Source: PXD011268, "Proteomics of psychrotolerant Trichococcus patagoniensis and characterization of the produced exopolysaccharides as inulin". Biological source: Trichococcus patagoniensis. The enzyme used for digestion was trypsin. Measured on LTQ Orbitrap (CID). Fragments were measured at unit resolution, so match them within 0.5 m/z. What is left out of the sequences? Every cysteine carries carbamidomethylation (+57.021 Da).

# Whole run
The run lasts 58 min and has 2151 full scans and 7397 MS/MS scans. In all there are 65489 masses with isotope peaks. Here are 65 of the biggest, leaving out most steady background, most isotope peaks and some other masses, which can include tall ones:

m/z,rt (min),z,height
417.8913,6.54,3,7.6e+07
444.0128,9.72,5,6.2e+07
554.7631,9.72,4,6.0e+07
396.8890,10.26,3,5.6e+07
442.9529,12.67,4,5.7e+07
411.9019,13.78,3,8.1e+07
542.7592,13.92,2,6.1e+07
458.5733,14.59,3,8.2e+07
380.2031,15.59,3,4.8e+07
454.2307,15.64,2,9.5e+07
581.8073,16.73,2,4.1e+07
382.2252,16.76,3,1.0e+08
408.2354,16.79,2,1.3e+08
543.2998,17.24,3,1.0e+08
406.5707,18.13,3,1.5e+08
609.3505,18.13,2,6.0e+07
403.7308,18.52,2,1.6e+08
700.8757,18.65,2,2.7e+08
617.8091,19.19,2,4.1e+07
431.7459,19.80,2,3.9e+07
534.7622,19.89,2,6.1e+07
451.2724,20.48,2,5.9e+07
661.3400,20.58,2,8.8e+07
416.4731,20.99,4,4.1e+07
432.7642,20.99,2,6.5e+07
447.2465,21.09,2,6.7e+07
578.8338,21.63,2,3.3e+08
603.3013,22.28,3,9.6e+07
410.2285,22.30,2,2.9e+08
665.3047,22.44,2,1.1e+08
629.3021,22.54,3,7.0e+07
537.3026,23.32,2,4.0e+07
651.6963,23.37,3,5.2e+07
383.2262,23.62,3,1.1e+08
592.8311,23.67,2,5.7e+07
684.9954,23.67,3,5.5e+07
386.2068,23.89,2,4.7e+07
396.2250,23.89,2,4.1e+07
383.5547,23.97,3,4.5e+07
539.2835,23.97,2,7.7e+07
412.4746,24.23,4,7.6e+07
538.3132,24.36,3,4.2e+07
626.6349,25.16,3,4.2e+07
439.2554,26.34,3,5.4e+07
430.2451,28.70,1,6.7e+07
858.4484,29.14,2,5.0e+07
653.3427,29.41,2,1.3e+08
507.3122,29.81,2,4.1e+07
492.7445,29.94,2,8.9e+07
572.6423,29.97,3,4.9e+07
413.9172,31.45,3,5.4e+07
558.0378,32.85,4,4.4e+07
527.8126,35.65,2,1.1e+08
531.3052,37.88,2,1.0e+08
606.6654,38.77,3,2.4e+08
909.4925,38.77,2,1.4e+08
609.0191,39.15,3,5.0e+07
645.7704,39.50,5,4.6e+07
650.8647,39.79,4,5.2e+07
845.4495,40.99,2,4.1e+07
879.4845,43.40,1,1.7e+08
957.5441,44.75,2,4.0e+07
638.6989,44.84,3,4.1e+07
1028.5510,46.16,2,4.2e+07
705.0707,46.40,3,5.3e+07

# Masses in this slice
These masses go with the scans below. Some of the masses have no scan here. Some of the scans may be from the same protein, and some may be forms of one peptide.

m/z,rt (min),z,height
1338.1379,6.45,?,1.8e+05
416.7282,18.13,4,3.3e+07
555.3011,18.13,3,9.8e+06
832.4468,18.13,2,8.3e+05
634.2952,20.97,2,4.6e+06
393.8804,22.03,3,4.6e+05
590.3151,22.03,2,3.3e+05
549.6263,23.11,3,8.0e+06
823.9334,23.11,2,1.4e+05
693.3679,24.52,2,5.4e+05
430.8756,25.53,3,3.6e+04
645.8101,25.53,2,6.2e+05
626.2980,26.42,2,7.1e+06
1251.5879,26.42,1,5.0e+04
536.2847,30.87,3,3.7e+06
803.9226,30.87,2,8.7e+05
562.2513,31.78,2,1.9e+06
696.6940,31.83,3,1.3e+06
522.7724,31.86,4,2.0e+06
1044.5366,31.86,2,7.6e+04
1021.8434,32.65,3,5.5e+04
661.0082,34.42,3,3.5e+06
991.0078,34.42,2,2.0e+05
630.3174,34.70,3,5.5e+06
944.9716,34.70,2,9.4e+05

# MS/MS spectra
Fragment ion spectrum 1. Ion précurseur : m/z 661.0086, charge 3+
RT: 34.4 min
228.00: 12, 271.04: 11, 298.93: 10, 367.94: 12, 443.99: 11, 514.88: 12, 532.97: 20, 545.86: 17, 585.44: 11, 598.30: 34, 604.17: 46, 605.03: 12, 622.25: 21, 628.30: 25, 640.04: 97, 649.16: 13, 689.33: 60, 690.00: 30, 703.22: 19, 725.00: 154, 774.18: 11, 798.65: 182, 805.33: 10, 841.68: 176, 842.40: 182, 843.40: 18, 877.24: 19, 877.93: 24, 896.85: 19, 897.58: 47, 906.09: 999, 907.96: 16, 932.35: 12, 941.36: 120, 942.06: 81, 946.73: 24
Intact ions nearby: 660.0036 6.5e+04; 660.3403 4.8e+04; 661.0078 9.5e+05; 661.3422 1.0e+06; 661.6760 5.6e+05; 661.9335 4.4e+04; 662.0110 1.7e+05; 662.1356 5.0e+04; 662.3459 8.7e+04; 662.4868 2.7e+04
Interpretation: VAGASFAVANAEDGVKEFAK, 99%
Source protein: Cof subfamily protein (Haloacid dehalogenase superfamily)/HAD superfamily hydrolase (TIGR01484 family) (C8U37_12317, A0A2T5IBP5)
Fragment annotation:
* 622.25 = y5
* 640.04 = y12^2
* 689.33 = y13^2
* 725.00 = y14^2
* 798.65 = y15^2
* 842.40 = y16^2
* 877.93 = y17^2
* 906.09 = y18^2
* 941.36 = y19^2 or b11-H2O

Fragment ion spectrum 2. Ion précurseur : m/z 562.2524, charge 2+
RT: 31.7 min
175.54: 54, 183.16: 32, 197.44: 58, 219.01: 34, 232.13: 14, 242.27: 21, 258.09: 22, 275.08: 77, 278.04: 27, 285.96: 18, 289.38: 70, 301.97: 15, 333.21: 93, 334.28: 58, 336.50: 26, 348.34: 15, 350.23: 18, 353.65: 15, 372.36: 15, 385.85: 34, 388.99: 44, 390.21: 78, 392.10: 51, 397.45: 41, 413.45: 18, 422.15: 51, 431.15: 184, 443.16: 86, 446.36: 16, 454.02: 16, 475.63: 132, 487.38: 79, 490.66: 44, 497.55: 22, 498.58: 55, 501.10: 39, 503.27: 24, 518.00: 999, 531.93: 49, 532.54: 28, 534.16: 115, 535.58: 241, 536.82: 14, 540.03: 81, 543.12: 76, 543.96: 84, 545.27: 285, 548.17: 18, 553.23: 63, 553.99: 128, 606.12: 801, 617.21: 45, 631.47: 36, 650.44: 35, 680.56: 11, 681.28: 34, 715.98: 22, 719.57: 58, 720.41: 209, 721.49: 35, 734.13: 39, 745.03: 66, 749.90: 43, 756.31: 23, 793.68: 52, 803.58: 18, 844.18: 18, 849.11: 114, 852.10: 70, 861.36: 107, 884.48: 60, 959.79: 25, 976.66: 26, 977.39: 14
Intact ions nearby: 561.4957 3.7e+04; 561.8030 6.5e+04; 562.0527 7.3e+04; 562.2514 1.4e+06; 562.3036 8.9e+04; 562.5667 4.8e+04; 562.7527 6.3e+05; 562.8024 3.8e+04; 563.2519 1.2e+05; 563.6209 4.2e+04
Interpretation: MMPFVNEQQ, 99%
Source protein: Ketol-acid reductoisomerase (NADP(+)) (ilvC, A0A2T5IKW6)
Fragment annotation:
* 258.09 = y2-NH3
* 275.08 = y2
* 501.10 = y4-NH3
* 518.00 = y4
* 553.99 = precursor-NH3^2
* 606.12 = b5
* 617.21 = y5
* 720.41 = b6
* 721.49 = b6+i
* 849.11 = b7
* 861.36 = y7

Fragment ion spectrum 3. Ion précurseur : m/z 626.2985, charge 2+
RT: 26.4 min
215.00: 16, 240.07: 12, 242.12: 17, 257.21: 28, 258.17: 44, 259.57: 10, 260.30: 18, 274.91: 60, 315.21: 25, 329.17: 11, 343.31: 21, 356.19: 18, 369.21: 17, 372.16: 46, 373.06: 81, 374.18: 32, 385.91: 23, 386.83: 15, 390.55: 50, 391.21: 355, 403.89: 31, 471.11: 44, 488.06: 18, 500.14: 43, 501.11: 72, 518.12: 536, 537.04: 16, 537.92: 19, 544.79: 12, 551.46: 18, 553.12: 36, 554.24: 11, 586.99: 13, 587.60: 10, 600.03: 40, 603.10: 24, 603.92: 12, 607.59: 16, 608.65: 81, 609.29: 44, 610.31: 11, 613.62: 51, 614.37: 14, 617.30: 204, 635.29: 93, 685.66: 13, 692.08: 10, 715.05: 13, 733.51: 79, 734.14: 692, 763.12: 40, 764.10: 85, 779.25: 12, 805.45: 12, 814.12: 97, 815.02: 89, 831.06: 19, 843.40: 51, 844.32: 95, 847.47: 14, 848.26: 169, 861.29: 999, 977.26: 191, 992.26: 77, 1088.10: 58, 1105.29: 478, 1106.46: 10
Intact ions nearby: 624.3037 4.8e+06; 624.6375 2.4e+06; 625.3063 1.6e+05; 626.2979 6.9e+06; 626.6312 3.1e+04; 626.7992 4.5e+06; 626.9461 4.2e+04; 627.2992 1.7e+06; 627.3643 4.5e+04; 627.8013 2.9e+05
Against scan 2, this peptide measures about 128.09 Da heavier. Shared peaks include that scan's y2, y4 and y7. Moved by the same mass: that scan's b5 to 734.14 (b6 here), b6 to 848.26 (b7 here), b7 to 977.26 (b8 here).
Interpretation: KMMPFVNEQQ, 99%
Source protein: Ketol-acid reductoisomerase (NADP(+)) (ilvC, A0A2T5IKW6)
Fragment annotation:
* 274.91 = y2
* 373.06 = b3-H2O
* 385.91 = y3-H2O
* 391.21 = b3
* 403.89 = y3
* 471.11 = b4-NH3
* 500.14 = y4-H2O
* 501.11 = y4-NH3
* 518.12 = y4
* 600.03 = y5-NH3
* 635.29 = b5
* 734.14 = b6
* 764.10 = y6
* 843.40 = y7-H2O
* 844.32 = y7-NH3
* 848.26 = b7
* 861.29 = y7
* 977.26 = b8
* 992.26 = y8
* 1105.29 = b9
* 1106.46 = b9+i

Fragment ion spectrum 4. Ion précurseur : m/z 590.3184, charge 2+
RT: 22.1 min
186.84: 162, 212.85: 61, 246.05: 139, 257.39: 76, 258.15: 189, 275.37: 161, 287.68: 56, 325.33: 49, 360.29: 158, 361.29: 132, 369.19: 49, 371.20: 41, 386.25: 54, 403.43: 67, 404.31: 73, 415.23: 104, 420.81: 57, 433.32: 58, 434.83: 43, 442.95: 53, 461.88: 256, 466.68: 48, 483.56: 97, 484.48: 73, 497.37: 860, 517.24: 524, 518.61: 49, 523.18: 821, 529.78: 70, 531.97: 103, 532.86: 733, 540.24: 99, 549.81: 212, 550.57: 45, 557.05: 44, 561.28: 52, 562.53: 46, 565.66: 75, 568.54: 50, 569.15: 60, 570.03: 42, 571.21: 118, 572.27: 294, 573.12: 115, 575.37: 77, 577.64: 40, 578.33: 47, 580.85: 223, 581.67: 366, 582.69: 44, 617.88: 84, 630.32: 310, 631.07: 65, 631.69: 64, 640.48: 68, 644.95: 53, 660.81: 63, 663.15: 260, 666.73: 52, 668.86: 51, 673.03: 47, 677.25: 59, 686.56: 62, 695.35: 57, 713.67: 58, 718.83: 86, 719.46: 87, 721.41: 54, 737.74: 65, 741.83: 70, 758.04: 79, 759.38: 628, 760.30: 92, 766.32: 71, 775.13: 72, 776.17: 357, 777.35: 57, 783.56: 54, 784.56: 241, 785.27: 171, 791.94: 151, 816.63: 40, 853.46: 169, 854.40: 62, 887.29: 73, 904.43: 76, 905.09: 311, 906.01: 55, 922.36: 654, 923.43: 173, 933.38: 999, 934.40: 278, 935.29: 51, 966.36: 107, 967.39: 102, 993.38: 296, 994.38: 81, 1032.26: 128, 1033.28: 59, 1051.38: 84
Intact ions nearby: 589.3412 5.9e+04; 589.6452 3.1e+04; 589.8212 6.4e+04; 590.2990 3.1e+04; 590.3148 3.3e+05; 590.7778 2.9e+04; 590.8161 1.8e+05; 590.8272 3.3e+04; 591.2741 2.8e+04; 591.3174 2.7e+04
Interpretation: DAAYEIIEKK, 99%
Source protein: L-lactate dehydrogenase (ldh, A0A2T5IPC0)
Fragment annotation:
* 186.84 = b2
* 258.15 = b3 or y2-NH3
* 461.88 = y7^2
* 497.37 = y8^2
* 517.24 = y4
* 531.97 = b5-H2O
* 532.86 = y9^2
* 630.32 = y5
* 663.15 = b6
* 759.38 = y6
* 760.30 = y6+i
* 776.17 = b7
* 777.35 = b7+i
* 887.29 = b8-H2O
* 904.43 = y7-H2O
* 905.09 = b8
* 906.01 = b8+i
* 922.36 = y7
* 923.43 = y7+i
* 993.38 = y8
* 994.38 = y8+i

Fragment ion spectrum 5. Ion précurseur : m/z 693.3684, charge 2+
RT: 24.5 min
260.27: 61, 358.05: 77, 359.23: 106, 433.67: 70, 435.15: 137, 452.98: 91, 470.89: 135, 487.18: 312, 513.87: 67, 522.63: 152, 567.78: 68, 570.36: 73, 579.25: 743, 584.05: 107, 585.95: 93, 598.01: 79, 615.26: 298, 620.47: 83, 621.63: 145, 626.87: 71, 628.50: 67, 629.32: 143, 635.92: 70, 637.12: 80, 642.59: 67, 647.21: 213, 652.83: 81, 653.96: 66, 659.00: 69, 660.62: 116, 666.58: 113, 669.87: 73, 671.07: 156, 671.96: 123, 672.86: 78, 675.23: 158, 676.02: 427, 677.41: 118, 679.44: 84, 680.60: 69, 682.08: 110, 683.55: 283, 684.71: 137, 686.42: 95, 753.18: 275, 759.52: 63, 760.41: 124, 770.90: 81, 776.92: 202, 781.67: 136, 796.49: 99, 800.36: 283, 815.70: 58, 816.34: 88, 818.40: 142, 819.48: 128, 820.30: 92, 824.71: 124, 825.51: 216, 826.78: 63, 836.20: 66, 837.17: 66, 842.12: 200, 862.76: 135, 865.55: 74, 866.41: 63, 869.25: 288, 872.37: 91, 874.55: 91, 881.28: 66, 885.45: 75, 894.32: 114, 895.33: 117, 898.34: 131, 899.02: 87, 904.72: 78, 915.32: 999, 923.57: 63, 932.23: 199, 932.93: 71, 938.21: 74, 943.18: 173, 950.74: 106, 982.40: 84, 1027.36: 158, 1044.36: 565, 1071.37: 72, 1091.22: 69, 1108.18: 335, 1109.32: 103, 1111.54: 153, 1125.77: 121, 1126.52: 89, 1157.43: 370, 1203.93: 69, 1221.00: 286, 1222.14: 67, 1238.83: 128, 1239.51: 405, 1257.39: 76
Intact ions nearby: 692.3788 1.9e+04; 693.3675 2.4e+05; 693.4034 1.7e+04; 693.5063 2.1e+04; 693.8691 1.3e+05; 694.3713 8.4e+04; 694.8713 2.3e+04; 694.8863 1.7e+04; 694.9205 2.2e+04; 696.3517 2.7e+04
Interpretation: EVLEDNAQQVLK, 99%
Source protein: Cof subfamily protein (Haloacid dehalogenase superfamily)/HAD superfamily hydrolase (TIGR01484 family) (C8U37_12317, A0A2T5IBP5)
Fragment annotation:
* 359.23 = y3
* 487.18 = y4
* 522.63 = y9^2
* 579.25 = y10^2
* 615.26 = y5
* 686.42 = y6
* 753.18 = b7-H2O
* 800.36 = y7
* 881.28 = b8-H2O
* 898.34 = y8-NH3
* 915.32 = y8
* 1027.36 = b9
* 1044.36 = y9
* 1126.52 = b10
* 1157.43 = y10
* 1239.51 = b11

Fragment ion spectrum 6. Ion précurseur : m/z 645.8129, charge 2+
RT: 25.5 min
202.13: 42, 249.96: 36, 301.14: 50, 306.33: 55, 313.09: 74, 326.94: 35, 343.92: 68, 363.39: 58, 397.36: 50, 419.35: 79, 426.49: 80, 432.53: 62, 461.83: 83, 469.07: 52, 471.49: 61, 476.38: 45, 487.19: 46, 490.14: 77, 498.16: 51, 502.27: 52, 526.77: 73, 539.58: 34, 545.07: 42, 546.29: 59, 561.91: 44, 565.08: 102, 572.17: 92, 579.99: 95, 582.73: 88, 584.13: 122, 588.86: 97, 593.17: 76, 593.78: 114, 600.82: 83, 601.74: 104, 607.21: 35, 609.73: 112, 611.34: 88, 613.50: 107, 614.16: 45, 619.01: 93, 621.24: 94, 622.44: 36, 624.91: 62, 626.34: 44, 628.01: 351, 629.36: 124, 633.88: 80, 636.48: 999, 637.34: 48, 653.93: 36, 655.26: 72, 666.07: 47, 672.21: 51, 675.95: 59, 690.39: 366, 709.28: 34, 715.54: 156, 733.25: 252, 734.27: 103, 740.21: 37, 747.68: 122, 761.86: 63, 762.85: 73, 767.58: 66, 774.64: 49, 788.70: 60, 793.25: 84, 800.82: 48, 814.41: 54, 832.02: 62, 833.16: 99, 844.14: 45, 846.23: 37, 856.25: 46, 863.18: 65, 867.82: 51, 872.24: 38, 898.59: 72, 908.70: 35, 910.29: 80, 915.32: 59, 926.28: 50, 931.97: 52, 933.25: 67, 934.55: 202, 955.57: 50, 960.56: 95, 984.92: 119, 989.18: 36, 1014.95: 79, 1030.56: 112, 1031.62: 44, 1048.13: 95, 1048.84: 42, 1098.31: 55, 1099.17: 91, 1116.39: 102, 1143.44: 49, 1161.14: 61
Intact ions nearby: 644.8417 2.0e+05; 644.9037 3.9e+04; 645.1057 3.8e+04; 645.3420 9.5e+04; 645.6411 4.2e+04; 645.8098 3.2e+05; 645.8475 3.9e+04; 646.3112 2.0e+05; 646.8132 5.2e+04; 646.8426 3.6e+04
Interpretation: NSENGVAEAIMR, 99%
Source protein: Cof subfamily protein (Haloacid dehalogenase superfamily)/HAD superfamily hydrolase (TIGR01484 family) (C8U37_12317, A0A2T5IBP5)
Fragment annotation:
* 202.13 = b2
* 306.33 = y2
* 313.09 = b3-H2O
* 419.35 = y3
* 502.27 = b5
* 579.99 = y11-H2O^2
* 584.13 = b6-NH3
* 588.86 = y11^2
* 636.48 = precursor-H2O^2
* 655.26 = b7-NH3
* 690.39 = y6
* 960.56 = y9
* 1116.39 = b11

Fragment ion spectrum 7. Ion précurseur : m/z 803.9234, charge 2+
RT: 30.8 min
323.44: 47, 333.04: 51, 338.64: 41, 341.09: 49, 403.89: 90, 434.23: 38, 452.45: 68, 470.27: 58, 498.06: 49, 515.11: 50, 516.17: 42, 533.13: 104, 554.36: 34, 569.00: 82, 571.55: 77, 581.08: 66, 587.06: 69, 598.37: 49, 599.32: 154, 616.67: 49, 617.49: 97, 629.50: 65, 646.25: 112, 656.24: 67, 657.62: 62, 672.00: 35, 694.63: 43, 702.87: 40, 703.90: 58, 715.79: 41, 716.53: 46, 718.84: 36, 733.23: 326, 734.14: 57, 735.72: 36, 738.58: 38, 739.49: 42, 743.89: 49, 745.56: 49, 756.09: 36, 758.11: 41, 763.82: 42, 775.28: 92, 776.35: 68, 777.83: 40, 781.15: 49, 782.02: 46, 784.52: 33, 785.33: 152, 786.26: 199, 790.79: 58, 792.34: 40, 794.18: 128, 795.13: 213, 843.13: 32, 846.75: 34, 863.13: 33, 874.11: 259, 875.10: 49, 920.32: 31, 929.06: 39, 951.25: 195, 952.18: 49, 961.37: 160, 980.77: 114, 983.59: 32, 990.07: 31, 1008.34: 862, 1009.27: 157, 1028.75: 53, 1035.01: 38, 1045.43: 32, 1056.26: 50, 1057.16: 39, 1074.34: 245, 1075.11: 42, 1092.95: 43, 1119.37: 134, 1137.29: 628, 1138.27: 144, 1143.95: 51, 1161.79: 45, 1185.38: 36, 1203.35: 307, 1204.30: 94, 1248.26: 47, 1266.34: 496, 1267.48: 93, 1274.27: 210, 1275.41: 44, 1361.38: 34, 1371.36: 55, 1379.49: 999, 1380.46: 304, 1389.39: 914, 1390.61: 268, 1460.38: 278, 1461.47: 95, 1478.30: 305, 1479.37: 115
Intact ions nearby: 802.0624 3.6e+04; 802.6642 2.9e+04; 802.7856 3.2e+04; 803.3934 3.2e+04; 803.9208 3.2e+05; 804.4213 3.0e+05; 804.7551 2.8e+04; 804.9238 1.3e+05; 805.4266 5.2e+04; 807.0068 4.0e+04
Interpretation: KVLEEGFASLEADAK, 99%
Source protein: L-lactate dehydrogenase (ldh, A0A2T5IPC0)
Fragment annotation:
* 333.04 = y3
* 341.09 = b3
* 403.89 = y4
* 515.11 = y5-H2O
* 533.13 = y5
* 569.00 = y11^2
* 581.08 = b5-H2O
* 599.32 = b5
* 646.25 = y6
* 656.24 = b6
* 733.23 = y7
* 734.14 = y7+i
* 775.28 = a7
* 785.33 = b7-H2O
* 786.26 = b7-NH3 or y8-H2O
* 874.11 = b8
* 875.10 = b8+i
* 951.25 = y9
* 952.18 = y9+i
* 961.37 = b9
* 1008.34 = y10
* 1009.27 = y10+i
* 1056.26 = b10-H2O
* 1057.16 = b10-H2O+i
* 1074.34 = b10
* 1119.37 = y11-H2O
* 1137.29 = y11
* 1138.27 = y11+i
* 1185.38 = b11-H2O
* 1203.35 = b11
* 1204.30 = b11+i
* 1248.26 = y12-H2O
* 1266.34 = y12
* 1267.48 = y12+i
* 1274.27 = b12
* 1275.41 = b12+i
* 1371.36 = b13-H2O
* 1379.49 = y13
* 1380.46 = y13+i
* 1389.39 = b13
* 1460.38 = b14
* 1461.47 = b14+i
* 1478.30 = y14
* 1479.37 = y14+i

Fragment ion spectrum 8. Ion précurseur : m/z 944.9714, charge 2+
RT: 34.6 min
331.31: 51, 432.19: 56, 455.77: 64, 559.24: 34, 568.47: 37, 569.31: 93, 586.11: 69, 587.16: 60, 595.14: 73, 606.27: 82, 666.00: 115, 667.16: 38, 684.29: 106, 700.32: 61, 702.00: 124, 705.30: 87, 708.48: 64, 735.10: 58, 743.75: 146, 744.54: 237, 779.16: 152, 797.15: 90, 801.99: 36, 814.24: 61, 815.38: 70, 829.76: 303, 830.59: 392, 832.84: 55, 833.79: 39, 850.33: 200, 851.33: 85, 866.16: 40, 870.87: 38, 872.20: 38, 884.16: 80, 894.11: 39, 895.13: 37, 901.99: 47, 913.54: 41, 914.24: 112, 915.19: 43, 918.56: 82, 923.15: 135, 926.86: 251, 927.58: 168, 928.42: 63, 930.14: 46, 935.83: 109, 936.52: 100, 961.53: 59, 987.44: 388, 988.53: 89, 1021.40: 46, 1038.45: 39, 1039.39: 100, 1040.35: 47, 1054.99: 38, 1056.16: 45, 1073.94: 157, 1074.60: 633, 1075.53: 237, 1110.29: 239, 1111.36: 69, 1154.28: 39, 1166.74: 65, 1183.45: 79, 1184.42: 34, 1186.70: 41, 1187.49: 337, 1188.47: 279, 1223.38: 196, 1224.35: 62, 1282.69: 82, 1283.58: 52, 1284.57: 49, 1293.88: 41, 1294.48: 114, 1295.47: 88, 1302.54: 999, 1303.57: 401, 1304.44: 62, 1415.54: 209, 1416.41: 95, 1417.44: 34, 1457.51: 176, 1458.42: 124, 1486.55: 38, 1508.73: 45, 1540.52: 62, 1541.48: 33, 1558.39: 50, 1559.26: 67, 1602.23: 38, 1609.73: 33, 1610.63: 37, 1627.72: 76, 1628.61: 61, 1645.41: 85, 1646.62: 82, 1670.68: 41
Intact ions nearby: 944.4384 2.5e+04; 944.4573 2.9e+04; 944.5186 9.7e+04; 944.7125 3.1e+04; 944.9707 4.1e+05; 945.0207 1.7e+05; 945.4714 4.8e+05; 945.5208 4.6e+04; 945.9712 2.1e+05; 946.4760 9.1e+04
Interpretation: TEGDAIDLSHALAYTSPK, 99%
Source protein: L-lactate dehydrogenase (ldh, A0A2T5IPC0)
Fragment annotation:
* 432.19 = y4
* 595.14 = y5
* 702.00 = b7
* 743.75 = y14^2
* 779.16 = y7
* 797.15 = b8-H2O
* 829.76 = y16^2
* 850.33 = y8
* 851.33 = y8+i
* 884.16 = b9-H2O
* 935.83 = precursor-H2O^2
* 987.44 = y9
* 988.53 = y9+i
* 1021.40 = b10-H2O
* 1039.39 = b10
* 1040.35 = b10+i
* 1074.60 = y10
* 1075.53 = y10+i
* 1110.29 = b11
* 1111.36 = b11+i
* 1187.49 = y11
* 1188.47 = y11+i
* 1223.38 = b12
* 1224.35 = b12+i
* 1294.48 = b13
* 1295.47 = b13+i
* 1302.54 = y12
* 1303.57 = y12+i
* 1415.54 = y13
* 1416.41 = y13+i
* 1457.51 = b14
* 1458.42 = b14+i
* 1486.55 = y14
* 1540.52 = b15-H2O
* 1541.48 = b15-H2O+i
* 1627.72 = b16-H2O
* 1628.61 = b16-H2O+i

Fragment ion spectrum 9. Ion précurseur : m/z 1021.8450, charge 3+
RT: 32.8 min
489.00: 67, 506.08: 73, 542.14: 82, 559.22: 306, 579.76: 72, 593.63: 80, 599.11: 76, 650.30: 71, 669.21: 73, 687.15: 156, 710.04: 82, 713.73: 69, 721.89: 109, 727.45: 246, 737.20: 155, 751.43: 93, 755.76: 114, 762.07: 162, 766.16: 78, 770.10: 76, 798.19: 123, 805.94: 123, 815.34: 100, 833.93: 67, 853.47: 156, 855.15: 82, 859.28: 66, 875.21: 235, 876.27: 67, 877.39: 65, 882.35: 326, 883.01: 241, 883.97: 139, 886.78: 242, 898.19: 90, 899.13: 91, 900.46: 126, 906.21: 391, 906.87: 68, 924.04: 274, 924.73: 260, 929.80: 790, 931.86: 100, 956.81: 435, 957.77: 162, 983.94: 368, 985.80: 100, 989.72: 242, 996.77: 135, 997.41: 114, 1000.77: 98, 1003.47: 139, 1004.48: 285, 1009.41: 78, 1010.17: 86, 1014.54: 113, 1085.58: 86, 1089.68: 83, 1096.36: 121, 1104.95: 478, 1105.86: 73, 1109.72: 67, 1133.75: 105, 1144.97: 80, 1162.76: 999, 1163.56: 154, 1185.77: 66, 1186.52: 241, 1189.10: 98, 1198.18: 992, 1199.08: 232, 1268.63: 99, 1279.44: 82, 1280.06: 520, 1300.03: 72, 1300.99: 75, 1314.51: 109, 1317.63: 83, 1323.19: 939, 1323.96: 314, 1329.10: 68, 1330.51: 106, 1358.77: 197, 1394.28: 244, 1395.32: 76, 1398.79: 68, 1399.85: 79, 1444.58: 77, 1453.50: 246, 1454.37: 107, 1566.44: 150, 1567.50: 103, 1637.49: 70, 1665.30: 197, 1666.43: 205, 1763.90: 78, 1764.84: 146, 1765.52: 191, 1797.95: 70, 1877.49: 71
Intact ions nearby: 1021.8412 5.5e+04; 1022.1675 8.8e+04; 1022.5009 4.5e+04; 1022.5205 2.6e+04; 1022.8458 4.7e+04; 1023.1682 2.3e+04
Interpretation: IYAASYADCHDADIVVLTAGAAQKPGETR, 99%
Source protein: L-lactate dehydrogenase (ldh, A0A2T5IPC0)
Fragment annotation:
* 506.08 = b5
* 542.14 = y5-NH3
* 559.22 = y5
* 650.30 = y13^2
* 669.21 = b6
* 687.15 = y6
* 727.45 = b13^2
* 737.20 = y21^3
* 805.94 = y16^2
* 815.34 = y7
* 853.47 = y24^3
* 883.01 = b16^2
* 899.13 = y18^2
* 906.21 = y26^3
* 929.80 = y27^3
* 956.81 = y19^2
* 997.41 = b9-H2O or y10-NH3
* 1014.54 = y10
* 1085.58 = y11
* 1089.68 = b21^2
* 1104.95 = y21^2
* 1162.76 = y22^2
* 1186.52 = y12
* 1189.10 = b23^2 or y23-H2O^2
* 1198.18 = y23^2
* 1280.06 = y24^2
* 1323.19 = y25^2
* 1330.51 = b26^2
* 1358.77 = y26^2
* 1394.28 = y27^2
* 1398.79 = y14
* 1453.50 = b13
* 1454.37 = b13+i
* 1566.44 = b14
* 1567.50 = b14+i
* 1764.84 = b16

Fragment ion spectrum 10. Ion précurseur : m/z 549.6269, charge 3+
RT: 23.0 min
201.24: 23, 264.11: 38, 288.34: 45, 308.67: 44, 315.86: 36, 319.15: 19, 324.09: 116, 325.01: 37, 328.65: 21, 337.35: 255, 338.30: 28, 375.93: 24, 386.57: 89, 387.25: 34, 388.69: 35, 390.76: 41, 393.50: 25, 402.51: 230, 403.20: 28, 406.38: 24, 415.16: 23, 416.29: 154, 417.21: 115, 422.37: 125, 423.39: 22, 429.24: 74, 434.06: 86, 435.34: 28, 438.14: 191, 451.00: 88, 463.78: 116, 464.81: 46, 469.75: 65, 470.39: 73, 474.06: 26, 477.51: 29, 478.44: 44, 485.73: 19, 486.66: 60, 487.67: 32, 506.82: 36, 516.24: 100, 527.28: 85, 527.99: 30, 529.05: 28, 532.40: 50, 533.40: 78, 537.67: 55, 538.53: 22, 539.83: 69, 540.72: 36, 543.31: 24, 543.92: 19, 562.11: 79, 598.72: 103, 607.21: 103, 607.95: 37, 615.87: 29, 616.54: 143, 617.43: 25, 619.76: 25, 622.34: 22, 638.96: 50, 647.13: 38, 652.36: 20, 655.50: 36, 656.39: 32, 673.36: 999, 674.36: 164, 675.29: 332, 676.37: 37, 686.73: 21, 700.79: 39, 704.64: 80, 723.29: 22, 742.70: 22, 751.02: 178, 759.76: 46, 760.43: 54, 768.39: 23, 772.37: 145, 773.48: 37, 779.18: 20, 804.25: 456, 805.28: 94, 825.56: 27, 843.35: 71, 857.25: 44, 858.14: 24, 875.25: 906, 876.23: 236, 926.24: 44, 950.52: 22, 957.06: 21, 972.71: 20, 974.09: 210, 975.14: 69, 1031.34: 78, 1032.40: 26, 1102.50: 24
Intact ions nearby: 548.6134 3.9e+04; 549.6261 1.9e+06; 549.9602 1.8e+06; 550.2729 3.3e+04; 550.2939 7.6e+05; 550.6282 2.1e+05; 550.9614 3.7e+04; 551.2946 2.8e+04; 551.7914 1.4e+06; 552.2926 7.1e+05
Interpretation: [-17.0265]-QQGHQIEAVGAELRK, 99%
Source protein: Ketol-acid reductoisomerase (NADP(+)) (ilvC, A0A2T5IKW6)
Fragment annotation:
* 337.35 = y6^2
* 386.57 = y7^2
* 402.51 = b7^2
* 416.29 = y3
* 422.37 = y8^2
* 434.06 = b4
* 438.14 = b8^2
* 451.00 = y12^3
* 516.24 = b10^2
* 527.28 = y4-H2O
* 562.11 = b5
* 607.21 = y11^2 or b12-H2O^2
* 616.54 = b12^2 or y5
* 673.36 = y6
* 674.36 = y6+i
* 675.29 = b6
* 676.37 = b6+i
* 704.64 = y13^2
* 751.02 = b14^2
* 772.37 = y7
* 773.48 = y7+i
* 804.25 = b7
* 805.28 = b7+i
* 843.35 = y8
* 875.25 = b8
* 876.23 = b8+i
* 1031.34 = b10
* 1032.40 = b10+i
* 1102.50 = b11

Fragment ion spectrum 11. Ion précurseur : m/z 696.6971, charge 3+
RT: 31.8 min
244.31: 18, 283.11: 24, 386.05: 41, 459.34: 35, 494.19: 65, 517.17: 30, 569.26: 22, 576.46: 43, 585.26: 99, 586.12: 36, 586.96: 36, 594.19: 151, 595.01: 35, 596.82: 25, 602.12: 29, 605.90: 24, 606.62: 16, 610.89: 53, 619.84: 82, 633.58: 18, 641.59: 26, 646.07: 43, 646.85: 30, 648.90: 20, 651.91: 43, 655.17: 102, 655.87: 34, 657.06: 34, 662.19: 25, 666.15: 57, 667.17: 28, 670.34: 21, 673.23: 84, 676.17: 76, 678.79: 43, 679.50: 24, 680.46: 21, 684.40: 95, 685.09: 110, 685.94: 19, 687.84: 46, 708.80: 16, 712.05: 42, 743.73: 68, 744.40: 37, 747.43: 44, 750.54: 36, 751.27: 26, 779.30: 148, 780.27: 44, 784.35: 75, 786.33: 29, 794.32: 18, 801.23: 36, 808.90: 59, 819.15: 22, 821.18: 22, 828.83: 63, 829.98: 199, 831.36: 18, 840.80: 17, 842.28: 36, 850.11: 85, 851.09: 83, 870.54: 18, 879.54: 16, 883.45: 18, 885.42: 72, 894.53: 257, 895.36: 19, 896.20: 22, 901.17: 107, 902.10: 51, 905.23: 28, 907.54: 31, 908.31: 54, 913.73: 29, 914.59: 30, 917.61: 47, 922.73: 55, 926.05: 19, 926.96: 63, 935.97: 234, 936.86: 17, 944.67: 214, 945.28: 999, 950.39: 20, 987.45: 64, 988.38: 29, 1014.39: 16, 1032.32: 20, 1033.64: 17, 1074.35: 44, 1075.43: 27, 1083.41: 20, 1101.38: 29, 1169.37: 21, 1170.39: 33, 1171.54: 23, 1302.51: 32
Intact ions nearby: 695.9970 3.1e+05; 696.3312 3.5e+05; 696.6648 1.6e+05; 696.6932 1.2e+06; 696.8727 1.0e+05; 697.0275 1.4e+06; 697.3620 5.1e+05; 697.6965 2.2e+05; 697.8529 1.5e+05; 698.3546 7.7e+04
Against scan 8, the neutral mass is about 199.14 Da heavier. Recurring here: scan 8's y7, y9, y10, y12 and y16^2. Moved by the same mass: that scan's b7 to 901.17 (b9 here).
Interpretation: AKTEGDAIDLSHALAYTSPK, 99%
Source protein: L-lactate dehydrogenase (ldh, A0A2T5IPC0)
Fragment annotation:
* 283.11 = b3-H2O
* 585.26 = y11-H2O^2 or b6-NH3
* 594.19 = y11^2
* 602.12 = b6
* 619.84 = b12^2
* 651.91 = y12^2
* 655.17 = b13^2 or b7-H2O
* 666.15 = y6
* 667.17 = y6+i
* 673.23 = b7
* 779.30 = y7
* 780.27 = y7+i
* 786.33 = b8
* 828.83 = b16^2
* 829.98 = y16^2
* 894.53 = y17^2
* 901.17 = b9
* 902.10 = b9+i
* 935.97 = y18-H2O^2
* 945.28 = y18^2
* 987.45 = y9
* 988.38 = y9+i
* 1014.39 = b10
* 1074.35 = y10
* 1075.43 = y10+i
* 1083.41 = b11-H2O
* 1101.38 = b11
* 1302.51 = y12

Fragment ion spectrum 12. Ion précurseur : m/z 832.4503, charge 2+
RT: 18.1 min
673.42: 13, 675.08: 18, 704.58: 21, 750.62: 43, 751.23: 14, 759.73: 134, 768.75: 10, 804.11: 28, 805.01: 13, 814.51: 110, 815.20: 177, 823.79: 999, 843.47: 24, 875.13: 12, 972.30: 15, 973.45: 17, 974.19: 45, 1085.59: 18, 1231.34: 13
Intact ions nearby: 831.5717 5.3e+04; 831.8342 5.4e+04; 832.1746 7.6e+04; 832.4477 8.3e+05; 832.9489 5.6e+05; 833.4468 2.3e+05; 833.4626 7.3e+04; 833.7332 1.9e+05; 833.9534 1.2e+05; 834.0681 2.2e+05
Compared with scan 10, the neutral mass is about 17.03 Da heavier. The peaks in common include that scan's y6, y8 and y13^2.
Interpretation: QQGHQIEAVGAELRK, 99%
Source protein: Ketol-acid reductoisomerase (NADP(+)) (ilvC, A0A2T5IKW6)
Fragment annotation:
* 673.42 = y6
* 704.58 = y13^2
* 759.73 = y14-H2O^2 or b14^2
* 804.11 = b7-NH3
* 805.01 = b7-NH3+i
* 823.79 = precursor-H2O^2
* 843.47 = y8

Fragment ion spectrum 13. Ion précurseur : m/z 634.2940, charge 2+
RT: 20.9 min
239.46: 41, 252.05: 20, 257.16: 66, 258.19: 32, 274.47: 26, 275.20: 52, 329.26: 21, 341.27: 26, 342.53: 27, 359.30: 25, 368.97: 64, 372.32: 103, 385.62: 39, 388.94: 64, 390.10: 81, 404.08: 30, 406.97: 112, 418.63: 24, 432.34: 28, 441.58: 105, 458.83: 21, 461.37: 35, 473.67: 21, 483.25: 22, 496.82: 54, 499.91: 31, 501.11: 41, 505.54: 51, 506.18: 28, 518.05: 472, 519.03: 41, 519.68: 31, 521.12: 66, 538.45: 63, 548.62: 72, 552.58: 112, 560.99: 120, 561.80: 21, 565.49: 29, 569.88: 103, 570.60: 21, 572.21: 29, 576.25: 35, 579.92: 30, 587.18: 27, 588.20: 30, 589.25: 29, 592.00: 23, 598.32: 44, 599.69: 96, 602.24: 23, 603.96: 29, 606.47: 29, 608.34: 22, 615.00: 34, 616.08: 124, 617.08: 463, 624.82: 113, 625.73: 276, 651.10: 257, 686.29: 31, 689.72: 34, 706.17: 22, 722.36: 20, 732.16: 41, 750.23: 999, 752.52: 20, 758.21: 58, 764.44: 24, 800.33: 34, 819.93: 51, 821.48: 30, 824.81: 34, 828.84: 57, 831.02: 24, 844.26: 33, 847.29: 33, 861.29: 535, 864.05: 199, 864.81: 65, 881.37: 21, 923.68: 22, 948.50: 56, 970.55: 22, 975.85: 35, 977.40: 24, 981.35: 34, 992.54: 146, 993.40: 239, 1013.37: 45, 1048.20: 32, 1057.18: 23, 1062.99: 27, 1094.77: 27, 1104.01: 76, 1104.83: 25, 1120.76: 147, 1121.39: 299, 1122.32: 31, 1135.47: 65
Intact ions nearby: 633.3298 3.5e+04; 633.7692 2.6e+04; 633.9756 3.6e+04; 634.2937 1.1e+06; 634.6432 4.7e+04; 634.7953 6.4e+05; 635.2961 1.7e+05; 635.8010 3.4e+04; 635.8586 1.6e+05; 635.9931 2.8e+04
Compared with scan 3, the neutral mass is about 15.99 Da heavier. Shared peaks include scan 3's y3, y4, y7 and y8. Shifted by that mass: that scan's b3 to 406.97, b5 to 651.10, b6 to 750.23, b7 to 864.05, b8 to 993.40.
Interpretation: KM[+15.9949]MPFVNEQQ, 60% / KMM[+15.9949]PFVNEQQ, 35%
Too few site-determining ions to place the modification firmly.
Source protein: Ketol-acid reductoisomerase (NADP(+)) (ilvC, A0A2T5IKW6)
Fragment annotation under the best match:
* 388.94 = b3-H2O
* 390.10 = b3-NH3
* 404.08 = y3
* 406.97 = b3
* 518.05 = y4
* 519.03 = y4+i
* 617.08 = y5
* 651.10 = b5
* 722.36 = a6
* 732.16 = b6-H2O
* 750.23 = b6
* 844.26 = y7-NH3
* 847.29 = b7-NH3
* 861.29 = y7
* 864.05 = b7
* 992.54 = y8
* 993.40 = b8
* 1121.39 = b9

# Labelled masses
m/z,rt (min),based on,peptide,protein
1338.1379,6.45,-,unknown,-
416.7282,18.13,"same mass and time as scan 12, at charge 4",QQGHQIEAVGAELRK,ilvC
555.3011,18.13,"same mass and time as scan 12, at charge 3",QQGHQIEAVGAELRK,ilvC
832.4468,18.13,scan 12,QQGHQIEAVGAELRK,ilvC
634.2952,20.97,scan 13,KM[+15.9949]MPFVNEQQ (site uncertain),ilvC
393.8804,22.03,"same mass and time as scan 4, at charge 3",DAAYEIIEKK,ldh
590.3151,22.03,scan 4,DAAYEIIEKK,ldh
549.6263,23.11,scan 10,[-17.0265]-QQGHQIEAVGAELRK,ilvC
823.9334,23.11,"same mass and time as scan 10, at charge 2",[-17.0265]-QQGHQIEAVGAELRK,ilvC
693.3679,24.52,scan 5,EVLEDNAQQVLK,Cof subfamily protein (Haloacid dehalogenase superfamily)/HAD superfamily hydrolase (TIGR01484 family) (A0A2T5IBP5)
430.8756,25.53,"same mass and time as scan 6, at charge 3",NSENGVAEAIMR,Cof subfamily protein (Haloacid dehalogenase superfamily)/HAD superfamily hydrolase (TIGR01484 family) (A0A2T5IBP5)
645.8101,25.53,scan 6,NSENGVAEAIMR,Cof subfamily protein (Haloacid dehalogenase superfamily)/HAD superfamily hydrolase (TIGR01484 family) (A0A2T5IBP5)
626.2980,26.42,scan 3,KMMPFVNEQQ,ilvC
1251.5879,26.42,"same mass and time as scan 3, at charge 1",KMMPFVNEQQ,ilvC
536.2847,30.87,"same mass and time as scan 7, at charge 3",KVLEEGFASLEADAK,ldh
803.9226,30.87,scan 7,KVLEEGFASLEADAK,ldh
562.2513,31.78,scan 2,MMPFVNEQQ,ilvC
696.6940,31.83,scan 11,AKTEGDAIDLSHALAYTSPK,ldh
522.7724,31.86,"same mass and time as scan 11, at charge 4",AKTEGDAIDLSHALAYTSPK,ldh
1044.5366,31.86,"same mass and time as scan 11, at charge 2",AKTEGDAIDLSHALAYTSPK,ldh
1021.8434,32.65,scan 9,IYAASYADCHDADIVVLTAGAAQKPGETR,ldh
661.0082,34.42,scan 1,VAGASFAVANAEDGVKEFAK,Cof subfamily protein (Haloacid dehalogenase superfamily)/HAD superfamily hydrolase (TIGR01484 family) (A0A2T5IBP5)
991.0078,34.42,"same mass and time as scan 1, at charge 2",VAGASFAVANAEDGVKEFAK,Cof subfamily protein (Haloacid dehalogenase superfamily)/HAD superfamily hydrolase (TIGR01484 family) (A0A2T5IBP5)
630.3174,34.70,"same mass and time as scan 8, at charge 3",TEGDAIDLSHALAYTSPK,ldh
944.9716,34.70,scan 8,TEGDAIDLSHALAYTSPK,ldh

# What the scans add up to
- Scans 1, 5 and 6: 3 peptides of Cof subfamily protein (Haloacid dehalogenase superfamily)/HAD superfamily hydrolase (TIGR01484 family) (C8U37_12317, A0A2T5IBP5). These scans cover residues 159-170, 247-266 and 272-283 of its 289 residues.
- Scans 2, 3, 10, 12 and 13: 3 peptides of Ketol-acid reductoisomerase (NADP(+)) (ilvC, A0A2T5IKW6). These scans cover residues 308-331 of its 331 residues.
- Scans 4, 7, 8, 9 and 11: 5 peptides of L-lactate dehydrogenase (ldh, A0A2T5IPC0). These scans cover residues 45-64, 66-94, 223-232 and 311-325 of its 325 residues.